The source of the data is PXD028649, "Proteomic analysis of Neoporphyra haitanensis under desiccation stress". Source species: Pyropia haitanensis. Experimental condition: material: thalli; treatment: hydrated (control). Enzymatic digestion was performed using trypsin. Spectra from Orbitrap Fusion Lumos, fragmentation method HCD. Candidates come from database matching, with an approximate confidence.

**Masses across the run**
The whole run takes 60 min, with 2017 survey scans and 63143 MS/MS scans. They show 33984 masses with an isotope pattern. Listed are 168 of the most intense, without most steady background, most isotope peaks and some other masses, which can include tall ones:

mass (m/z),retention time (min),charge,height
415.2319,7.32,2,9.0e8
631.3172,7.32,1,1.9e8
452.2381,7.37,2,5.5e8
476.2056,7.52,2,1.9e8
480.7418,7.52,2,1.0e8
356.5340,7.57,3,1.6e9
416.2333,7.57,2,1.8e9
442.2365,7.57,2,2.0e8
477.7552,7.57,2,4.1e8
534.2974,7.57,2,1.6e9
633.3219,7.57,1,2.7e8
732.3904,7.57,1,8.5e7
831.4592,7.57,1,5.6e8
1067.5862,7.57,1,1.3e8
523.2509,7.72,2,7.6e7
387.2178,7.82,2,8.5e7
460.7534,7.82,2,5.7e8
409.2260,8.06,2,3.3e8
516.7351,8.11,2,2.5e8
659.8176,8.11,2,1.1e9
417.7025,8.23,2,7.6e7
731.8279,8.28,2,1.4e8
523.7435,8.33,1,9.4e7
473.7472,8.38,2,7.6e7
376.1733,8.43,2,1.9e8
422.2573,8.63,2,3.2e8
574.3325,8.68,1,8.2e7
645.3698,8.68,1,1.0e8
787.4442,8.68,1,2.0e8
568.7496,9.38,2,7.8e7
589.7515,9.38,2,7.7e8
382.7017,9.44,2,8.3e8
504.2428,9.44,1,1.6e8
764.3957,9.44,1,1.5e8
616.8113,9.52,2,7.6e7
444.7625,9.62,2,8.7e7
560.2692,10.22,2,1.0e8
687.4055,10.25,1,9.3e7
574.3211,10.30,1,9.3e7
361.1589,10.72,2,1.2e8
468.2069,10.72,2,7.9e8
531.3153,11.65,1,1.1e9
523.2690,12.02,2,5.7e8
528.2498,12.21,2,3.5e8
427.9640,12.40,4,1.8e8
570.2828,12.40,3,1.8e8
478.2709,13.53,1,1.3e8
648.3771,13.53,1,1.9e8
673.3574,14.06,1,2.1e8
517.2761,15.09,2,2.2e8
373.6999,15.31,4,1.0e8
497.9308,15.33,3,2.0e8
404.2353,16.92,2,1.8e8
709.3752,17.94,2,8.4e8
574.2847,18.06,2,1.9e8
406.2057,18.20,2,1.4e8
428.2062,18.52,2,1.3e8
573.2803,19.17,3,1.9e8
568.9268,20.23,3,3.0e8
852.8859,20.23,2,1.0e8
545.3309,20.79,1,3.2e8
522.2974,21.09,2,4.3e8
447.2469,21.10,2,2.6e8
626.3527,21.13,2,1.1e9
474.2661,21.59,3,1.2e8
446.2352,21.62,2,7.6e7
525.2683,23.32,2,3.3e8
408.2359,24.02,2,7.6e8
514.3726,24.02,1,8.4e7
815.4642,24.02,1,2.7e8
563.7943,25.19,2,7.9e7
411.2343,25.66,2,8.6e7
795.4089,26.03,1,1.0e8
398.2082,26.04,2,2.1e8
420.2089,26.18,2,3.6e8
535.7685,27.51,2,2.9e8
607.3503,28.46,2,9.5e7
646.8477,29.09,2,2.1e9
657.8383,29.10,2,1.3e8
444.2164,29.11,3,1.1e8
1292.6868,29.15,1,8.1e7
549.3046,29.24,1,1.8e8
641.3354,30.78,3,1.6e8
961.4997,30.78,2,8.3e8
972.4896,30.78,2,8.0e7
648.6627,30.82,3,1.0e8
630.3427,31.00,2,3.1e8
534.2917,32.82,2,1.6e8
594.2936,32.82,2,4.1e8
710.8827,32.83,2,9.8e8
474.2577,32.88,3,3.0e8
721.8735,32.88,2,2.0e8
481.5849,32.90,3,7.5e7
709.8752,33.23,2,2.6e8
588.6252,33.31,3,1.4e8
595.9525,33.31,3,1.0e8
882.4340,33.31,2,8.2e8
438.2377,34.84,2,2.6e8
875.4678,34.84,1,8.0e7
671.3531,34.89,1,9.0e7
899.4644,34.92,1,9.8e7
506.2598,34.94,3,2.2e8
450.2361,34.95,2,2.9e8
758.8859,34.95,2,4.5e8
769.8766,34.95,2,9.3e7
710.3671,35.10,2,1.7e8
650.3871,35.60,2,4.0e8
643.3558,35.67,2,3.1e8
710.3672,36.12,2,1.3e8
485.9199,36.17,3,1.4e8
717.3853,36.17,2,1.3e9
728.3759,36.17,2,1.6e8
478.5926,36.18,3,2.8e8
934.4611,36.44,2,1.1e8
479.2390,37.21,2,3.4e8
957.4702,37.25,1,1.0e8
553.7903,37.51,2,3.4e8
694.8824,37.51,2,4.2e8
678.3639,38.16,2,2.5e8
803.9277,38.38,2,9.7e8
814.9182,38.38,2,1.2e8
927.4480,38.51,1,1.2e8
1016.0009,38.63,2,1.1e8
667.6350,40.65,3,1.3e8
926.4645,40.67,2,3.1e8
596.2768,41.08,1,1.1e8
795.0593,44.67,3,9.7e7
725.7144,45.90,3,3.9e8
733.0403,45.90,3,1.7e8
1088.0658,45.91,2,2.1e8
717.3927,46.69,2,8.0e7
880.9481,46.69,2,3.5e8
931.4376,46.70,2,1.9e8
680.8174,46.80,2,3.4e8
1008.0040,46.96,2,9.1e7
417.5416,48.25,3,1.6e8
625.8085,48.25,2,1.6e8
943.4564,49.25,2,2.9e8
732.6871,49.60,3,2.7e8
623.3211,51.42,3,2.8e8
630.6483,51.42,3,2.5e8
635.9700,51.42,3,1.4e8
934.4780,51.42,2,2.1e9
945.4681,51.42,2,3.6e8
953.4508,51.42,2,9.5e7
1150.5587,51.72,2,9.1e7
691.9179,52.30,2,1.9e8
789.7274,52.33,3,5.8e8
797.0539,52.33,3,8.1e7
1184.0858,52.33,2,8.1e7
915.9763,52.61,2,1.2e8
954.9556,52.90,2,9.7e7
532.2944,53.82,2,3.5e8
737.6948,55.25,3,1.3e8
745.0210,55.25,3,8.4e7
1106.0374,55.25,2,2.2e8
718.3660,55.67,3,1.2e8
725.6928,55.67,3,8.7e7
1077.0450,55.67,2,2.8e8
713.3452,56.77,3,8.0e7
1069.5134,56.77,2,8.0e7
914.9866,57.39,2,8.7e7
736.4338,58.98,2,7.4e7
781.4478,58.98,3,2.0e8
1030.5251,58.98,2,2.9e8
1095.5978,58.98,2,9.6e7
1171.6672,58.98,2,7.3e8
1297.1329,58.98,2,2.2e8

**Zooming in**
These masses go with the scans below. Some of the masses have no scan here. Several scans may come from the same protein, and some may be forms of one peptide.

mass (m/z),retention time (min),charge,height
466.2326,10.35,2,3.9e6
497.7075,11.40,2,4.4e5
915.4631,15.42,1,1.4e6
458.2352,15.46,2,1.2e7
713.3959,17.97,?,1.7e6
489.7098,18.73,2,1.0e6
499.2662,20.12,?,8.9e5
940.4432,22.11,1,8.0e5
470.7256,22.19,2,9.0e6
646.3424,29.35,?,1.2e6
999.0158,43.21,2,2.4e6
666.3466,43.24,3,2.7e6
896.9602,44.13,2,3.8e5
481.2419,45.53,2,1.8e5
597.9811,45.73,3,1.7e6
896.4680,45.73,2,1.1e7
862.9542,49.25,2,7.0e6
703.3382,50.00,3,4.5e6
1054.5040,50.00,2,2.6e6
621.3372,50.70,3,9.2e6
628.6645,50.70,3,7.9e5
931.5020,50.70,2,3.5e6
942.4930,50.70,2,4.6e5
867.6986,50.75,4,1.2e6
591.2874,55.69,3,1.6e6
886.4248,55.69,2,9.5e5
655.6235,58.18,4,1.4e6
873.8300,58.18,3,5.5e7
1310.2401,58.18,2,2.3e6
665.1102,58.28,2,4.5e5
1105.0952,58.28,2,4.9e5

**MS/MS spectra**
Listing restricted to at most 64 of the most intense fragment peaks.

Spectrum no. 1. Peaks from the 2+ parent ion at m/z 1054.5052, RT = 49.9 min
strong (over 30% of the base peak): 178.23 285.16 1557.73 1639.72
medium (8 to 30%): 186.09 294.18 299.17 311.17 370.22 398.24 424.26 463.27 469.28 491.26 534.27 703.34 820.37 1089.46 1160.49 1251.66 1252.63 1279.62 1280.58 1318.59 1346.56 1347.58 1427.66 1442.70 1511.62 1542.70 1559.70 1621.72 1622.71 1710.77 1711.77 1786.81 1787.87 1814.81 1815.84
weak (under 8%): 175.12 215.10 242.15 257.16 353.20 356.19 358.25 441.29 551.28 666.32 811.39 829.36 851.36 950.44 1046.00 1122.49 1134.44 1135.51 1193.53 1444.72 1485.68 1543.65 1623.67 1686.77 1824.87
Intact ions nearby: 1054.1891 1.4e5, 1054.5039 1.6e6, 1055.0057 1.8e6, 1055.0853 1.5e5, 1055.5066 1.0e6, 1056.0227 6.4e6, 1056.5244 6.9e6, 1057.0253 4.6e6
Fragment annotation: no assignments
Candidates: unassigned

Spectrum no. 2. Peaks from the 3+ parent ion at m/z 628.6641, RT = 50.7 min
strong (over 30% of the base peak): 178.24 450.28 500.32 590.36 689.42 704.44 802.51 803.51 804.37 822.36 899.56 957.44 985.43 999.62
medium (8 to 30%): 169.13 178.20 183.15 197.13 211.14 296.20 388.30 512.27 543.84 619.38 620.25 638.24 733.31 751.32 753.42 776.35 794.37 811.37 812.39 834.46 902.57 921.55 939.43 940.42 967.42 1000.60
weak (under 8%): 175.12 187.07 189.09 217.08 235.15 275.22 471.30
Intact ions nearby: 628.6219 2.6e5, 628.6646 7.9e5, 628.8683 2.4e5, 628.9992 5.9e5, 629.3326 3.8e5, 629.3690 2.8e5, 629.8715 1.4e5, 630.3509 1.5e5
Fragment annotation: 275.22 is y2, 388.30 is y3, 590.36 is y5, 689.42 is y6, 802.51 is y7, 899.56 is y8, 450.28 is y8(2+), 834.46 is y16(2+), 217.08 is b2, 638.24 is b7, 751.32 is b8, 822.36 is b9, 985.43 is b10, 733.31 is b8-H2O, 804.37 is b9-H2O, 967.42 is b10-H2O, 189.09 is a2, 794.37 is a9, 957.44 is a10, 183.15 is int. PL-CO, 211.14 is int. PL, 512.27 is int. PLVSD
Candidates:
1. ESGGLGDLAYPLVSDLKK plus a sodium ion in place of a proton (+21.982 Da), site not determined, 90%
From: a variant or close relative of Putative peroxiredoxin ycf42 (ycf42, Q1XDL4, Pyropia yezoensis)

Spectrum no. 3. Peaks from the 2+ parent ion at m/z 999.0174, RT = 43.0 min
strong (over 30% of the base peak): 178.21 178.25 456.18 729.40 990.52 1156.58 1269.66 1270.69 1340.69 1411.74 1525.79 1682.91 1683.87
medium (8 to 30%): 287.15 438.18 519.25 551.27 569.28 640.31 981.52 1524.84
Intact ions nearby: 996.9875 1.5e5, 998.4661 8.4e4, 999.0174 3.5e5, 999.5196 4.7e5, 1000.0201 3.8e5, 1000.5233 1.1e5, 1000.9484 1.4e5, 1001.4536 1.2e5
Fragment annotation: 519.25 is y4, 729.40 is y6, 1156.58 is y10, 1269.66 is y11, 1340.69 is y12, 1411.74 is y13, 1524.84 is y14, 1682.91 is y16, 456.18 is b4-NH3, 569.28 is b5-NH3, 640.31 is b6-NH3, 287.15 is a2, 990.52 is p-NH3(2+)
Candidates:
1. QWGTLAALGNQQPITNER, 90%
From: Uncharacterized protein (I4F81_009612, A0ACC3CB70, Pyropia yezoensis)

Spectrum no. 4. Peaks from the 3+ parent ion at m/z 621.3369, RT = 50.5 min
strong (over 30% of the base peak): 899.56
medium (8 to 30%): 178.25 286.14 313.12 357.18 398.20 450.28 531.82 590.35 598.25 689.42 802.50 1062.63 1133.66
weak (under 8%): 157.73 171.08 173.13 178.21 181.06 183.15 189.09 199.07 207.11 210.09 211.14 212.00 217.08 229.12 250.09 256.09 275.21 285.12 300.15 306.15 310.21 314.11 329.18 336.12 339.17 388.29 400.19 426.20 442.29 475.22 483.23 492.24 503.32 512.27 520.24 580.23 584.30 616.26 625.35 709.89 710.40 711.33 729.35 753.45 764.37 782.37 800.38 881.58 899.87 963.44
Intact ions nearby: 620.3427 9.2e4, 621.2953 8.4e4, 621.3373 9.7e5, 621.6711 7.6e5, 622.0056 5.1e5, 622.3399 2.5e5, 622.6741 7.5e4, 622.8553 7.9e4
Compared with scan 2, the neutral mass is about 21.98 Da lighter. Recurring here: that scan's b2, y2, y3, y5, y6, y7, y8 and y8(2+). Shifted by that mass: scan 2's b7 to 616.26, b8 to 729.35, b9 to 800.38, b10 to 963.44.
Fragment annotation: 275.21 is y2, 388.29 is y3, 503.32 is y4, 590.35 is y5, 689.42 is y6, 802.50 is y7, 899.56 is y8, 450.28 is y8(2+), 1062.63 is y9, 531.82 is y9(2+), 1133.66 is y10, 709.89 is y13(2+), 217.08 is b2, 616.26 is b7, 729.35 is b8, 800.38 is b9, 963.44 is b10, 199.07 is b2-H2O, 256.09 is b3-H2O, 313.12 is b4-H2O, 426.20 is b5-H2O, 598.25 is b7-H2O, 711.33 is b8-H2O, 782.37 is b9-H2O, 189.09 is a2, 183.15 is int. PL-CO, 211.14 is int. PL, 229.12 is int. DL, 286.14 is int. LGD, 300.15 is int. DLA, 310.21 is int. PLV, 357.18 is int. GDLA, 512.27 is int. PLVSD, 625.35 is int. PLVSDL
Candidates:
1. ESGGLGDLAYPLVSDLKK, 99%
From: a variant or close relative of Putative peroxiredoxin ycf42 (ycf42, Q1XDL4, Pyropia yezoensis)

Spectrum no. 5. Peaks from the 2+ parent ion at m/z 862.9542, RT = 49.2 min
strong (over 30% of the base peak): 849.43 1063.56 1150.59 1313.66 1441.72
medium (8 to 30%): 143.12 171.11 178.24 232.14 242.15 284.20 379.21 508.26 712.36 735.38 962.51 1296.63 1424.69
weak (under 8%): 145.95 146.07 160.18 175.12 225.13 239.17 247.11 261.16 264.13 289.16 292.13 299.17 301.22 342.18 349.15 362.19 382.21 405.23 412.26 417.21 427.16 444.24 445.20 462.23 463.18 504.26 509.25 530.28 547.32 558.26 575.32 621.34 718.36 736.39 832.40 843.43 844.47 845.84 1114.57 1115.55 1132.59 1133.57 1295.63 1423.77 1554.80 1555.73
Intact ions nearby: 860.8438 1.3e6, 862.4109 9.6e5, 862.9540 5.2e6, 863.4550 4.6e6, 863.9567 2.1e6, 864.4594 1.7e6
Fragment annotation: 175.12 is y1, 232.14 is y2, 379.21 is y3, 508.26 is y4, 621.34 is y5, 735.38 is y6, 849.43 is y7, 962.51 is y8, 1063.56 is y9, 1150.59 is y10, 1313.66 is y11, 1441.72 is y12, 1554.80 is y13, 171.11 is b2, 284.20 is b3, 412.26 is b4, 575.32 is b5, 362.19 is y3-NH3, 718.36 is y6-NH3, 832.40 is y7-NH3, 1132.59 is y10-H2O, 1133.57 is y10-NH3, 1295.63 is y11-H2O, 1296.63 is y11-NH3, 1424.69 is y12-NH3, 712.36 is y12-H2O(2+), 143.12 is a2, 242.15 is int. IQ, 264.13 is int. QY-CO, 292.13 is int. QY, 342.18 is int. INN
Candidates:
1. GIIQYSTINNLEFGR, 99%
From: Putative peroxiredoxin ycf42 (ycf42, Q1XDL4, Pyropia yezoensis)

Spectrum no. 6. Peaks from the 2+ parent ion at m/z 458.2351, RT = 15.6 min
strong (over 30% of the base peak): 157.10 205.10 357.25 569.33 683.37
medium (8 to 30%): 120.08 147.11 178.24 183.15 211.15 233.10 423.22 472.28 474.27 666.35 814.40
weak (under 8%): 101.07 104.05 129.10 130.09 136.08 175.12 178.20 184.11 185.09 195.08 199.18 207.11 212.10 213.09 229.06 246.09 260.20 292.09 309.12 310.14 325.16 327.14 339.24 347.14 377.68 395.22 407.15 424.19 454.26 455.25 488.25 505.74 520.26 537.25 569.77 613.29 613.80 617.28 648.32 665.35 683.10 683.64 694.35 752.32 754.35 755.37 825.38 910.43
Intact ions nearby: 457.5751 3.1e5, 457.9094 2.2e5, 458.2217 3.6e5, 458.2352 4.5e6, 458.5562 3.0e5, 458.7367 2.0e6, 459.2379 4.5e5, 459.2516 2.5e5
Fragment annotation: 147.11 is y1, 260.20 is y2, 357.25 is y3, 472.28 is y4, 569.33 is y5, 683.37 is y6, 233.10 is b2, 347.14 is b3, 129.10 is y1-H2O, 130.09 is y1-NH3, 455.25 is y4-NH3, 666.35 is y6-NH3, 752.32 is b7-NH3, 205.10 is a2, 183.15 is int. PI-CO, 184.11 is int. NP-CO, 185.09 is int. PD-CO, 211.15 is int. PI, 212.10 is int. NP, 213.09 is int. PD, 246.09 is int. MN, 310.14 is int. PDP, 423.22 is int. PDPI, 104.05 is imm M
Candidates:
1. TMNPDPIK, 99%
From: Putative peroxiredoxin ycf42 (ycf42, Q1XDL4, Pyropia yezoensis)

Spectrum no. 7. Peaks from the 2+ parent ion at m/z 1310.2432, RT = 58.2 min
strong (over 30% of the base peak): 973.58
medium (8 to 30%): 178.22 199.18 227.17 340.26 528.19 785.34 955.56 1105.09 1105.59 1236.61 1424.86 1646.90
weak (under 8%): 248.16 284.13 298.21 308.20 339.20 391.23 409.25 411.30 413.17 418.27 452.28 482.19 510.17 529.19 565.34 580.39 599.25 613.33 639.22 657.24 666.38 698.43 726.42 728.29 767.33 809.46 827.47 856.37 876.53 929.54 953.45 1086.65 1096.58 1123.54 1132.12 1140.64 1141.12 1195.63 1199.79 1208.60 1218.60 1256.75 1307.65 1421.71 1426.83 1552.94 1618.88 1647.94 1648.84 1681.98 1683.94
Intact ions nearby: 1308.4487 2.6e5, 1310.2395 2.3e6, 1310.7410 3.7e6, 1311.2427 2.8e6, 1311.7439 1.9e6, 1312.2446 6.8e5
Fragment annotation: 248.16 is y2, 418.27 is y4, 565.34 is y5, 666.38 is y6, 876.53 is y8, 973.58 is y9, 1086.65 is y10, 1256.75 is y12, 1424.86 is y14, 1552.94 is y15, 1681.98 is y16, 1105.09 is y21(2+), 227.17 is b2, 340.26 is b3, 411.30 is b4, 1195.63 is b11, 1646.90 is b16, 955.56 is y9-H2O, 1096.58 is y21-NH3(2+), 199.18 is a2, 284.13 is int. PGE, 298.21 is int. LLA, 308.20 is int. IPP, 339.20 is int. LAPG, 409.25 is int. PPLT, 413.17 is int. PGEE, 528.19 is int. PGEED, 613.33 is int. PPLTFG, 657.24 is int. PGEEDE, 1105.59 is y21(2+) M+1
Candidates:
1. LLLAPGEEDEKPAGLIPPLTFGLTK, 99%
From: Uncharacterized protein (I4F81_009612, A0ACC3CB70, Pyropia yezoensis)

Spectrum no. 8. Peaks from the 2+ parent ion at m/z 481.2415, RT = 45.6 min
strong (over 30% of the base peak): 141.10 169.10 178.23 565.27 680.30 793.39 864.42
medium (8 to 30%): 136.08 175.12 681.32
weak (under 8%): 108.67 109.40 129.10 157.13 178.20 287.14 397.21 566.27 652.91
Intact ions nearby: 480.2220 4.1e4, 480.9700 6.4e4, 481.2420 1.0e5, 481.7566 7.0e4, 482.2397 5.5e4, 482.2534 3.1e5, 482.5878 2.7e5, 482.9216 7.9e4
Fragment annotation: 175.12 is y1, 565.27 is y4, 680.30 is y5, 793.39 is y6, 864.42 is y7, 169.10 is b2, 397.21 is b4, 287.14 is y2-NH3, 141.10 is a2
Candidates:
1. PALDNFER, 99%
From: Uncharacterized protein (I4F81_010214, A0ACC3CCK7, Pyropia yezoensis)

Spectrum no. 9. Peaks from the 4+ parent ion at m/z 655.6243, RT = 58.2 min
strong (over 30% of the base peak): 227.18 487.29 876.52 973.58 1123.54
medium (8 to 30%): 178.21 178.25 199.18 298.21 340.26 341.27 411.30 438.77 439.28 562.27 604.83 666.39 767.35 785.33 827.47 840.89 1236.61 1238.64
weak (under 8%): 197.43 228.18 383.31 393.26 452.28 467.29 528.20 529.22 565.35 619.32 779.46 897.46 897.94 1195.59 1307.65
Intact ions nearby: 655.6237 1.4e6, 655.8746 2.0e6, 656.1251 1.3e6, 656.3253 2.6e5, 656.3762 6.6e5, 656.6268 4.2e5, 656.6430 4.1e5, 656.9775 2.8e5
The same neutral mass as scan 7, at another charge and at about the same time. Recurring here: that scan's b2, b3, b4, y6, y8 and y9.
Fragment annotation: 666.39 is y6, 779.46 is y7, 876.52 is y8, 438.77 is y8(2+), 973.58 is y9, 487.29 is y9(2+), 227.18 is b2, 340.26 is b3, 411.30 is b4, 199.18 is a2, 383.31 is a4, 298.21 is int. LLA, 528.20 is int. PGEED, 228.18 is b2 M+1
Candidates:
1. LLLAPGEEDEKPAGLIPPLTFGLTK, 90%
From: Uncharacterized protein (I4F81_009612, A0ACC3CB70, Pyropia yezoensis)

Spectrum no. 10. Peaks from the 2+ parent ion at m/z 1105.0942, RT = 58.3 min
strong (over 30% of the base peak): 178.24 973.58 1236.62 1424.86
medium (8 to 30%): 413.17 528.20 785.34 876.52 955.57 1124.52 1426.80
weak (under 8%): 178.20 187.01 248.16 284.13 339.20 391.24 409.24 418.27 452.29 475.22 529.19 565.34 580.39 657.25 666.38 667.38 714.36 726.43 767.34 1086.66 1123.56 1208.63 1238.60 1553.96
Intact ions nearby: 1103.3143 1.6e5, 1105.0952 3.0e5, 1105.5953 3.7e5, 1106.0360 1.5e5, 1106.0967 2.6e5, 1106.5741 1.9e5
Relative to scan 9, this peptide measures about 410.29 Da lighter. Recurring here: that scan's y6, y8 and y9.
Fragment annotation: 248.16 is y2, 418.27 is y4, 565.34 is y5, 666.38 is y6, 876.52 is y8, 973.58 is y9, 1086.66 is y10, 1424.86 is y14, 284.13 is b3, 413.17 is b4, 528.20 is b5, 657.25 is b6, 785.34 is b7, 1236.62 is b12, 955.57 is y9-H2O, 767.34 is b7-H2O, 1208.63 is a12
Candidates:
1. PGEEDEKPAGLIPPLTFGLTK, 99%
From: Uncharacterized protein (I4F81_009612, A0ACC3CB70, Pyropia yezoensis)

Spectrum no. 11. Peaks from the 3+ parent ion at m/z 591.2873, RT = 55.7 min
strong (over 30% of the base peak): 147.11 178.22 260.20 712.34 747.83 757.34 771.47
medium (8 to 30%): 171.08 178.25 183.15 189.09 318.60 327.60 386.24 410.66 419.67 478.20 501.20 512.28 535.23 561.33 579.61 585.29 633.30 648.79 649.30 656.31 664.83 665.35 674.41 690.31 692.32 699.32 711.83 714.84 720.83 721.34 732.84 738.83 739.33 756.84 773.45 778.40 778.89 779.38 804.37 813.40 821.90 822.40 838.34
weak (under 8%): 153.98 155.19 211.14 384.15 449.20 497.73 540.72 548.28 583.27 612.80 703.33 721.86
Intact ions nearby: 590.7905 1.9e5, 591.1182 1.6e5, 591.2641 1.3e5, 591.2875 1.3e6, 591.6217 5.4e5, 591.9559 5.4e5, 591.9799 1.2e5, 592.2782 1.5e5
Fragment annotation: 147.11 is y1, 260.20 is y2, 561.33 is y5, 674.41 is y6, 771.47 is y7, 386.24 is y7(2+), 664.83 is y12(2+), 778.40 is y15(2+), 821.90 is y16(2+), 548.28 is y16(3+), 838.34 is b9, 656.31 is y12-NH3(2+), 813.40 is y16-NH3(2+), 189.09 is a2, 585.29 is p-H2O(3+), 512.28 is int. PLVSD, 822.40 is y16(2+) M+1
Candidates:
1. ESGGLGDLAYPLVSDLK with a calcium ion in place of two protons (+37.947 Da); the site is not settled, 90%
From: a variant or close relative of Putative peroxiredoxin ycf42 (ycf42, Q1XDL4, Pyropia yezoensis)

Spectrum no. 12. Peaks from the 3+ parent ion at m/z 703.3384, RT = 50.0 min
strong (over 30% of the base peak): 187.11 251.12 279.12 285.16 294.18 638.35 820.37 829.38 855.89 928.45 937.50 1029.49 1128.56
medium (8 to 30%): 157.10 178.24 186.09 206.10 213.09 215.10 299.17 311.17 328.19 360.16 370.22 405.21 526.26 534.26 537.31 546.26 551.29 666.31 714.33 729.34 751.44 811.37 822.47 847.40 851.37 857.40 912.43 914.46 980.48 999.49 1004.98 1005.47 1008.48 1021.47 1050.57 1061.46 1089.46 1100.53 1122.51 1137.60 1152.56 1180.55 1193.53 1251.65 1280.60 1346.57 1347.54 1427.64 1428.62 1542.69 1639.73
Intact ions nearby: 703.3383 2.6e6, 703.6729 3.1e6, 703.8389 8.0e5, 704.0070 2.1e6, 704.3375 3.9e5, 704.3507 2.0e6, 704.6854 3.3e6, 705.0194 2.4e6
Fragment annotation: no assignments
Candidates: unknown

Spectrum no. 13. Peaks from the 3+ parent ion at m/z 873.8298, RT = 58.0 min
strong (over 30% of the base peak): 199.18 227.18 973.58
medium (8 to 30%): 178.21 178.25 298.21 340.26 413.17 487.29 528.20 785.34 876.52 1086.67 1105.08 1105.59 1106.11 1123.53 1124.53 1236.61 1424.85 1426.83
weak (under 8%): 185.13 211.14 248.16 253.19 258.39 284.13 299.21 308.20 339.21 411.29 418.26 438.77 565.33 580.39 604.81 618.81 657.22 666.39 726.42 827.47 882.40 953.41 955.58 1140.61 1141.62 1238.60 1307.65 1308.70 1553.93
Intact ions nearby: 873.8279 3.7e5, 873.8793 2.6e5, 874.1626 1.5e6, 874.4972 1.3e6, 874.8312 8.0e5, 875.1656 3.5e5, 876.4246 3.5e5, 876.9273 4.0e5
Same neutral mass as scan 9, at another charge and at about the same time. The peaks in common include that scan's b2, b3, b4, y6, y8, y8(2+), y9 and y9(2+).
Fragment annotation: 248.16 is y2, 418.26 is y4, 565.33 is y5, 666.39 is y6, 876.52 is y8, 438.77 is y8(2+), 973.58 is y9, 487.29 is y9(2+), 1086.67 is y10, 1424.85 is y14, 1105.08 is y21(2+), 1140.61 is y22(2+), 227.18 is b2, 340.26 is b3, 411.29 is b4, 955.58 is y9-H2O, 199.18 is a2, 185.13 is int. LA, 211.14 is int. IP, 284.13 is int. PGE, 298.21 is int. LLA, 413.17 is int. PGEE, 528.20 is int. PGEED, 1105.59 is y21(2+) M+1
Candidates:
1. LLLAPGEEDEKPAGLIPPLTFGLTK, 90%
From: Uncharacterized protein (I4F81_009612, A0ACC3CB70, Pyropia yezoensis)

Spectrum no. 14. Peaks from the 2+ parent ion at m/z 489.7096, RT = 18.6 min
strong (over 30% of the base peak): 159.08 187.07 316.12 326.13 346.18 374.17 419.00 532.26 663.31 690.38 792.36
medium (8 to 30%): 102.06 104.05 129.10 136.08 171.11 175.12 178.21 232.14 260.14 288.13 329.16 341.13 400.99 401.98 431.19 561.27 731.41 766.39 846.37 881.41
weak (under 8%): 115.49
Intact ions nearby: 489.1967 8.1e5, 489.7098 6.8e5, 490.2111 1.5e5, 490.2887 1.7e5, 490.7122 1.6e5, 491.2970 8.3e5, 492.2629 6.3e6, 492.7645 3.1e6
Fragment annotation: 175.12 is y1, 232.14 is y2, 346.18 is y3, 532.26 is y4, 663.31 is y5, 792.36 is y6, 187.07 is b2, 316.12 is b3, 329.16 is y3-NH3, 846.37 is y7-NH3, 159.08 is a2, 102.06 is imm E, 104.05 is imm M
Candidates:
1. DAEMWNGR, 99%
From: Uncharacterized protein (I4F81_009612, A0ACC3CB70, Pyropia yezoensis)

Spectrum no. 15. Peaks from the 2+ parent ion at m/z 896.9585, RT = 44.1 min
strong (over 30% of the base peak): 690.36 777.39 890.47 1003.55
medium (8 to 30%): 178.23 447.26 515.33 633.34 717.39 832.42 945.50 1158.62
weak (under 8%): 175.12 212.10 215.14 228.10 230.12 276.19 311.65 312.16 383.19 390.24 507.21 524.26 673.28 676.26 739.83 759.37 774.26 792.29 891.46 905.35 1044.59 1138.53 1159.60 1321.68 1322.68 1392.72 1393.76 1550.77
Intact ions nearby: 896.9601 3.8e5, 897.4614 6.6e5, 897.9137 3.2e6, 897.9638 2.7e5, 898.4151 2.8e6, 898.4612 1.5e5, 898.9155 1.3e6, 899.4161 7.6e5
Fragment annotation: 175.12 is y1, 515.33 is y5, 717.39 is y7, 832.42 is y8, 945.50 is y9, 1044.59 is y10, 1158.62 is y11, 1321.68 is y12, 1392.72 is y13, 1550.77 is y15, 312.16 is b3-H2O, 383.19 is b4-H2O, 215.14 is a2, 230.12 is int. SAA, 1322.68 is y12 M+1
Candidates:
1. EISAAYNVLN(deam)SDGVALR, 99%
From: Putative peroxiredoxin ycf42 (ycf42, Q1XDL4, Pyropia yezoensis)

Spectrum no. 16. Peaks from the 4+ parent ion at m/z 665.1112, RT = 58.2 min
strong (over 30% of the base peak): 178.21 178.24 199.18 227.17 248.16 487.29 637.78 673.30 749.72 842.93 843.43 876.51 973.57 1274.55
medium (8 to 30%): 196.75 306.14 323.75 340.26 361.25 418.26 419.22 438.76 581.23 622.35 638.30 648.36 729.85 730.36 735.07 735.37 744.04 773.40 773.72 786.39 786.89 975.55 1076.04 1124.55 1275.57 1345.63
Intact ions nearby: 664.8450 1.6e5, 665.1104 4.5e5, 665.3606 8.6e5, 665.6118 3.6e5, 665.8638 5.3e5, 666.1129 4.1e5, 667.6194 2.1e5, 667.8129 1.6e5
Fragment annotation: 248.16 is y2, 361.25 is y3, 418.26 is y4, 876.51 is y8, 438.76 is y8(2+), 973.57 is y9, 487.29 is y9(2+), 749.72 is y21(3+), 773.40 is y22(3+), 227.17 is b2, 340.26 is b3, 729.85 is b14(2+), 786.39 is b15(2+), 842.93 is b16(2+), 648.36 is y6-H2O, 199.18 is a2, 843.43 is b16(2+) M+1
Candidates:
1. LLLAPGEEDEKPAGLIPPLTFGLTK + a calcium ion in place of two protons (+37.947 Da) (site open), 40%
From: Uncharacterized protein (I4F81_009612, A0ACC3CB70, Pyropia yezoensis), if the peptide is right

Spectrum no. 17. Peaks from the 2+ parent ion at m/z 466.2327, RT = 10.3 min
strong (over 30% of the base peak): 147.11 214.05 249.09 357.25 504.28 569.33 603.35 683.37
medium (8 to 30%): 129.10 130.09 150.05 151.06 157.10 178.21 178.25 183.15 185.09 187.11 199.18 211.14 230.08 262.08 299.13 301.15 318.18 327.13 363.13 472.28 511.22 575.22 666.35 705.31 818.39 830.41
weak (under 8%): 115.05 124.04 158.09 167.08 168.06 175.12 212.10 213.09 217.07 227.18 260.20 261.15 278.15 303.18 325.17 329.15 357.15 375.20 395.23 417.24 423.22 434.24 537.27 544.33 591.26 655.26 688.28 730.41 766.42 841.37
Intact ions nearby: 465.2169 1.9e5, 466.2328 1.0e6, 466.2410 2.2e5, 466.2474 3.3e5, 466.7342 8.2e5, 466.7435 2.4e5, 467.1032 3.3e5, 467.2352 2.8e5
Against scan 6, this peptide measures about 16.00 Da heavier. Shared peaks include scan 6's y1, y2, y3, y4, y5 and y6. Moved by the same mass: scan 6's b2 to 249.09, b3 to 363.13.
Fragment annotation: 147.11 is y1, 260.20 is y2, 357.25 is y3, 472.28 is y4, 569.33 is y5, 683.37 is y6, 830.41 is y7, 249.09 is b2, 363.13 is b3, 575.22 is b5, 129.10 is y1-H2O, 130.09 is y1-NH3, 666.35 is y6-NH3, 185.09 is b2-CH4SO, 299.13 is b3-CH4SO, 183.15 is int. PI-CO, 211.14 is int. PI, 212.10 is int. NP, 262.08 is int. M(ox)N, 327.13 is int. NPD, 423.22 is int. PDPI
Candidates:
1. TM(ox)NPDPIK, 99%
From: Putative peroxiredoxin ycf42 (ycf42, Q1XDL4, Pyropia yezoensis)

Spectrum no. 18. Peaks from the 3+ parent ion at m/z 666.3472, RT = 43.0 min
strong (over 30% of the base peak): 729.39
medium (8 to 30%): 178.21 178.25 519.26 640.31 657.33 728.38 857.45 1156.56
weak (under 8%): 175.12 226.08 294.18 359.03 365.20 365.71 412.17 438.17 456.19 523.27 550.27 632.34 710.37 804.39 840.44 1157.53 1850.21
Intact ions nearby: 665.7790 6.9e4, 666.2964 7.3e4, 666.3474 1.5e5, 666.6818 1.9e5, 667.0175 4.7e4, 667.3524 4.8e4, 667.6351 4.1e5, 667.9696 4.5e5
The same neutral mass as scan 3, in a different charge state and at about the same time. The peaks in common include scan 3's y4, y6 and y10.
Fragment annotation: 175.12 is y1, 519.26 is y4, 632.34 is y5, 729.39 is y6, 365.20 is y6(2+), 857.45 is y7, 1156.56 is y10, 657.33 is b6, 728.38 is b7, 840.44 is y7-NH3, 456.19 is b4-NH3, 640.31 is b6-NH3, 710.37 is b7-H2O
Candidates:
1. QWGTLAALGNQQPITNER, 90%
From: Uncharacterized protein (I4F81_009612, A0ACC3CB70, Pyropia yezoensis)

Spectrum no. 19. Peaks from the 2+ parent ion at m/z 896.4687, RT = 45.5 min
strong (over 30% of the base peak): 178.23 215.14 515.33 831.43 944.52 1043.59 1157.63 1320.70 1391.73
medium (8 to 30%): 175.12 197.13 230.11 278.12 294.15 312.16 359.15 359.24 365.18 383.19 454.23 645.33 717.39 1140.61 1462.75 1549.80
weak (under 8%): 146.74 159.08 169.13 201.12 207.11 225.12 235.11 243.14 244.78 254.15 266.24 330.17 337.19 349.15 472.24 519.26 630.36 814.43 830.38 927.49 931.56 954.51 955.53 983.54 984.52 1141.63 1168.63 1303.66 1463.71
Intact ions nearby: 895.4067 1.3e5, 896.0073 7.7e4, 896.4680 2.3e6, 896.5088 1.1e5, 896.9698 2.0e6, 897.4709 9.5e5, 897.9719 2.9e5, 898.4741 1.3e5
Against scan 15, the neutral mass is about 0.98 Da lighter. Recurring here: scan 15's y1, y5 and y7. Shifted by that mass: that scan's y8 to 831.43, y9 to 944.52, y10 to 1043.59, y11 to 1157.63, y12 to 1320.70.
Fragment annotation: 175.12 is y1, 359.24 is y3, 515.33 is y5, 630.36 is y6, 717.39 is y7, 831.43 is y8, 944.52 is y9, 1043.59 is y10, 1157.63 is y11, 1320.70 is y12, 1391.73 is y13, 1462.75 is y14, 1549.80 is y15, 243.14 is b2, 330.17 is b3, 472.24 is b5, 927.49 is y9-NH3, 1140.61 is y11-NH3, 1303.66 is y12-NH3, 225.12 is b2-H2O, 312.16 is b3-H2O, 383.19 is b4-H2O, 454.23 is b5-H2O, 215.14 is a2, 159.08 is int. SA, 201.12 is int. IS, 207.11 is int. AY-CO, 230.11 is int. SAA, 235.11 is int. AY, 349.15 is int. AYN, 359.15 is int. SDGV
Candidates:
1. EISAAYNVLNSDGVALR, 99%
From: Putative peroxiredoxin ycf42 (ycf42, Q1XDL4, Pyropia yezoensis)

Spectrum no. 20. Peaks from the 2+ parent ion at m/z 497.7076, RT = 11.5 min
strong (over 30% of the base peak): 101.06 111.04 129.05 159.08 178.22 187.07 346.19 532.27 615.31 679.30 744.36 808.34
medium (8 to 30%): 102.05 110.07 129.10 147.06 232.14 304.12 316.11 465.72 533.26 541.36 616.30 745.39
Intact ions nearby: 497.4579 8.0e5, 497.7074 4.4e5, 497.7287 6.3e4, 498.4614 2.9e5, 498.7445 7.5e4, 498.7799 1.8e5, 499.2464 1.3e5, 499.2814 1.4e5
Compared with scan 14, the neutral mass is about 16.00 Da heavier. The peaks in common include scan 14's b2, b3, y2, y3 and y4. Shifted by that mass: scan 14's y5 to 679.30, y6 to 808.34.
Fragment annotation: 232.14 is y2, 346.19 is y3, 532.27 is y4, 679.30 is y5, 808.34 is y6, 187.07 is b2, 316.11 is b3, 159.08 is a2, 102.05 is imm E
Candidates:
1. DAEM(ox)WNGR, 99%
From: Uncharacterized protein (I4F81_009612, A0ACC3CB70, Pyropia yezoensis)

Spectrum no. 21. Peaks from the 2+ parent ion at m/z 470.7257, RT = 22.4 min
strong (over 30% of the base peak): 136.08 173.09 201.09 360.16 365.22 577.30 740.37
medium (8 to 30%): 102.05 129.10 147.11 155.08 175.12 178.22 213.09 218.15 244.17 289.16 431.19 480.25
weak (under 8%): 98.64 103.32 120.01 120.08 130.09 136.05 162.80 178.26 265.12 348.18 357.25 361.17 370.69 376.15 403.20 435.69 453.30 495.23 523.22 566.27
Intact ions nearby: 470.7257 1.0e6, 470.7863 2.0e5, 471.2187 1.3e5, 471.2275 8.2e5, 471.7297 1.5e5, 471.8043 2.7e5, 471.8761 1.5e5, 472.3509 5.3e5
Fragment annotation: 147.11 is y1, 218.15 is y2, 365.22 is y3, 480.25 is y4, 577.30 is y5, 289.16 is y5(2+), 740.37 is y6, 370.69 is y6(2+), 201.09 is b2, 129.10 is y1-H2O, 130.09 is y1-NH3, 173.09 is a2, 213.09 is int. PD, 360.16 is int. PDF, 376.15 is int. YPD, 431.19 is int. PDFA, 523.22 is int. YPDF, 102.05 is imm E, 120.08 is imm F, 136.08 is imm Y
Candidates:
1. AEYPDFAK, 99%
From: Uncharacterized protein (I4F81_009612, A0ACC3CB70, Pyropia yezoensis)

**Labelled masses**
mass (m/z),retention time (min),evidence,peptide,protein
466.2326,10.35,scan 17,TM(ox)NPDPIK,ycf42
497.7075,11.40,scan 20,DAEM(ox)WNGR,Uncharacterized protein (A0ACC3CB70)
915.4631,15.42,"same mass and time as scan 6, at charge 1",TMNPDPIK,ycf42
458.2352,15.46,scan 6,TMNPDPIK,ycf42
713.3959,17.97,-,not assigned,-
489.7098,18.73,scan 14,DAEMWNGR,Uncharacterized protein (A0ACC3CB70)
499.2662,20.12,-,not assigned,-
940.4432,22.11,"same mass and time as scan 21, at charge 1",AEYPDFAK,Uncharacterized protein (A0ACC3CB70)
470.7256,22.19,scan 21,AEYPDFAK,Uncharacterized protein (A0ACC3CB70)
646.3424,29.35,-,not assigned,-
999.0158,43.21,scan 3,QWGTLAALGNQQPITNER,Uncharacterized protein (A0ACC3CB70)
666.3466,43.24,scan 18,QWGTLAALGNQQPITNER,Uncharacterized protein (A0ACC3CB70)
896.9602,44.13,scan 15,EISAAYNVLN(deam)SDGVALR,ycf42
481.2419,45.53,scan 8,PALDNFER,Uncharacterized protein (A0ACC3CCK7)
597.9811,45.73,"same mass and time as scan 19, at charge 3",EISAAYNVLNSDGVALR,ycf42
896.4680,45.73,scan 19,EISAAYNVLNSDGVALR,ycf42
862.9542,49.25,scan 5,GIIQYSTINNLEFGR,ycf42
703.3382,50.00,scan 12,not assigned,-
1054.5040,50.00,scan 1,not assigned,-
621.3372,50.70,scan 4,ESGGLGDLAYPLVSDLKK,a variant or close relative of ycf42
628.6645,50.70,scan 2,"ESGGLGDLAYPLVSDLKK and a sodium ion in place of a proton (+21.982 Da), position not fixed by the fragments",a variant or close relative of ycf42
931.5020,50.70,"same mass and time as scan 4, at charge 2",ESGGLGDLAYPLVSDLKK,a variant or close relative of ycf42
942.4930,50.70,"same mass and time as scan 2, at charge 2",ESGGLGDLAYPLVSDLKK + a sodium ion in place of a proton (+21.982 Da) (site open),a variant or close relative of ycf42
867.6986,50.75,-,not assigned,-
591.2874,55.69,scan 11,"ESGGLGDLAYPLVSDLK plus a calcium ion in place of two protons (+37.947 Da), site not determined",a variant or close relative of ycf42
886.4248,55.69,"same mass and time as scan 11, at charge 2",ESGGLGDLAYPLVSDLK with a calcium ion in place of two protons (+37.947 Da); the site is not settled,a variant or close relative of ycf42
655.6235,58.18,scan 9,LLLAPGEEDEKPAGLIPPLTFGLTK,Uncharacterized protein (A0ACC3CB70)
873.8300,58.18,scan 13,LLLAPGEEDEKPAGLIPPLTFGLTK,Uncharacterized protein (A0ACC3CB70)
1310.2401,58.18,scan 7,LLLAPGEEDEKPAGLIPPLTFGLTK,Uncharacterized protein (A0ACC3CB70)
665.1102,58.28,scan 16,"LLLAPGEEDEKPAGLIPPLTFGLTK plus a calcium ion in place of two protons (+37.947 Da), site not determined (only a guess)","Uncharacterized protein (A0ACC3CB70), if the peptide is right"
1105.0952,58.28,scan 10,PGEEDEKPAGLIPPLTFGLTK,Uncharacterized protein (A0ACC3CB70)

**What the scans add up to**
- Scans 2, 4, 5, 6, 11, 15, 17 and 19: 5 peptides of Putative peroxiredoxin ycf42 (ycf42, Q1XDL4, Pyropia yezoensis) or of its close relatives.
- Scans 3, 7, 9, 10, 13, 14, 18, 20 and 21: 5 peptides of Uncharacterized protein (I4F81_009612, A0ACC3CB70, Pyropia yezoensis). These scans cover residues 59-66, 113-130 and 158-190 of its 223 residues. Scan 16 may belong here too.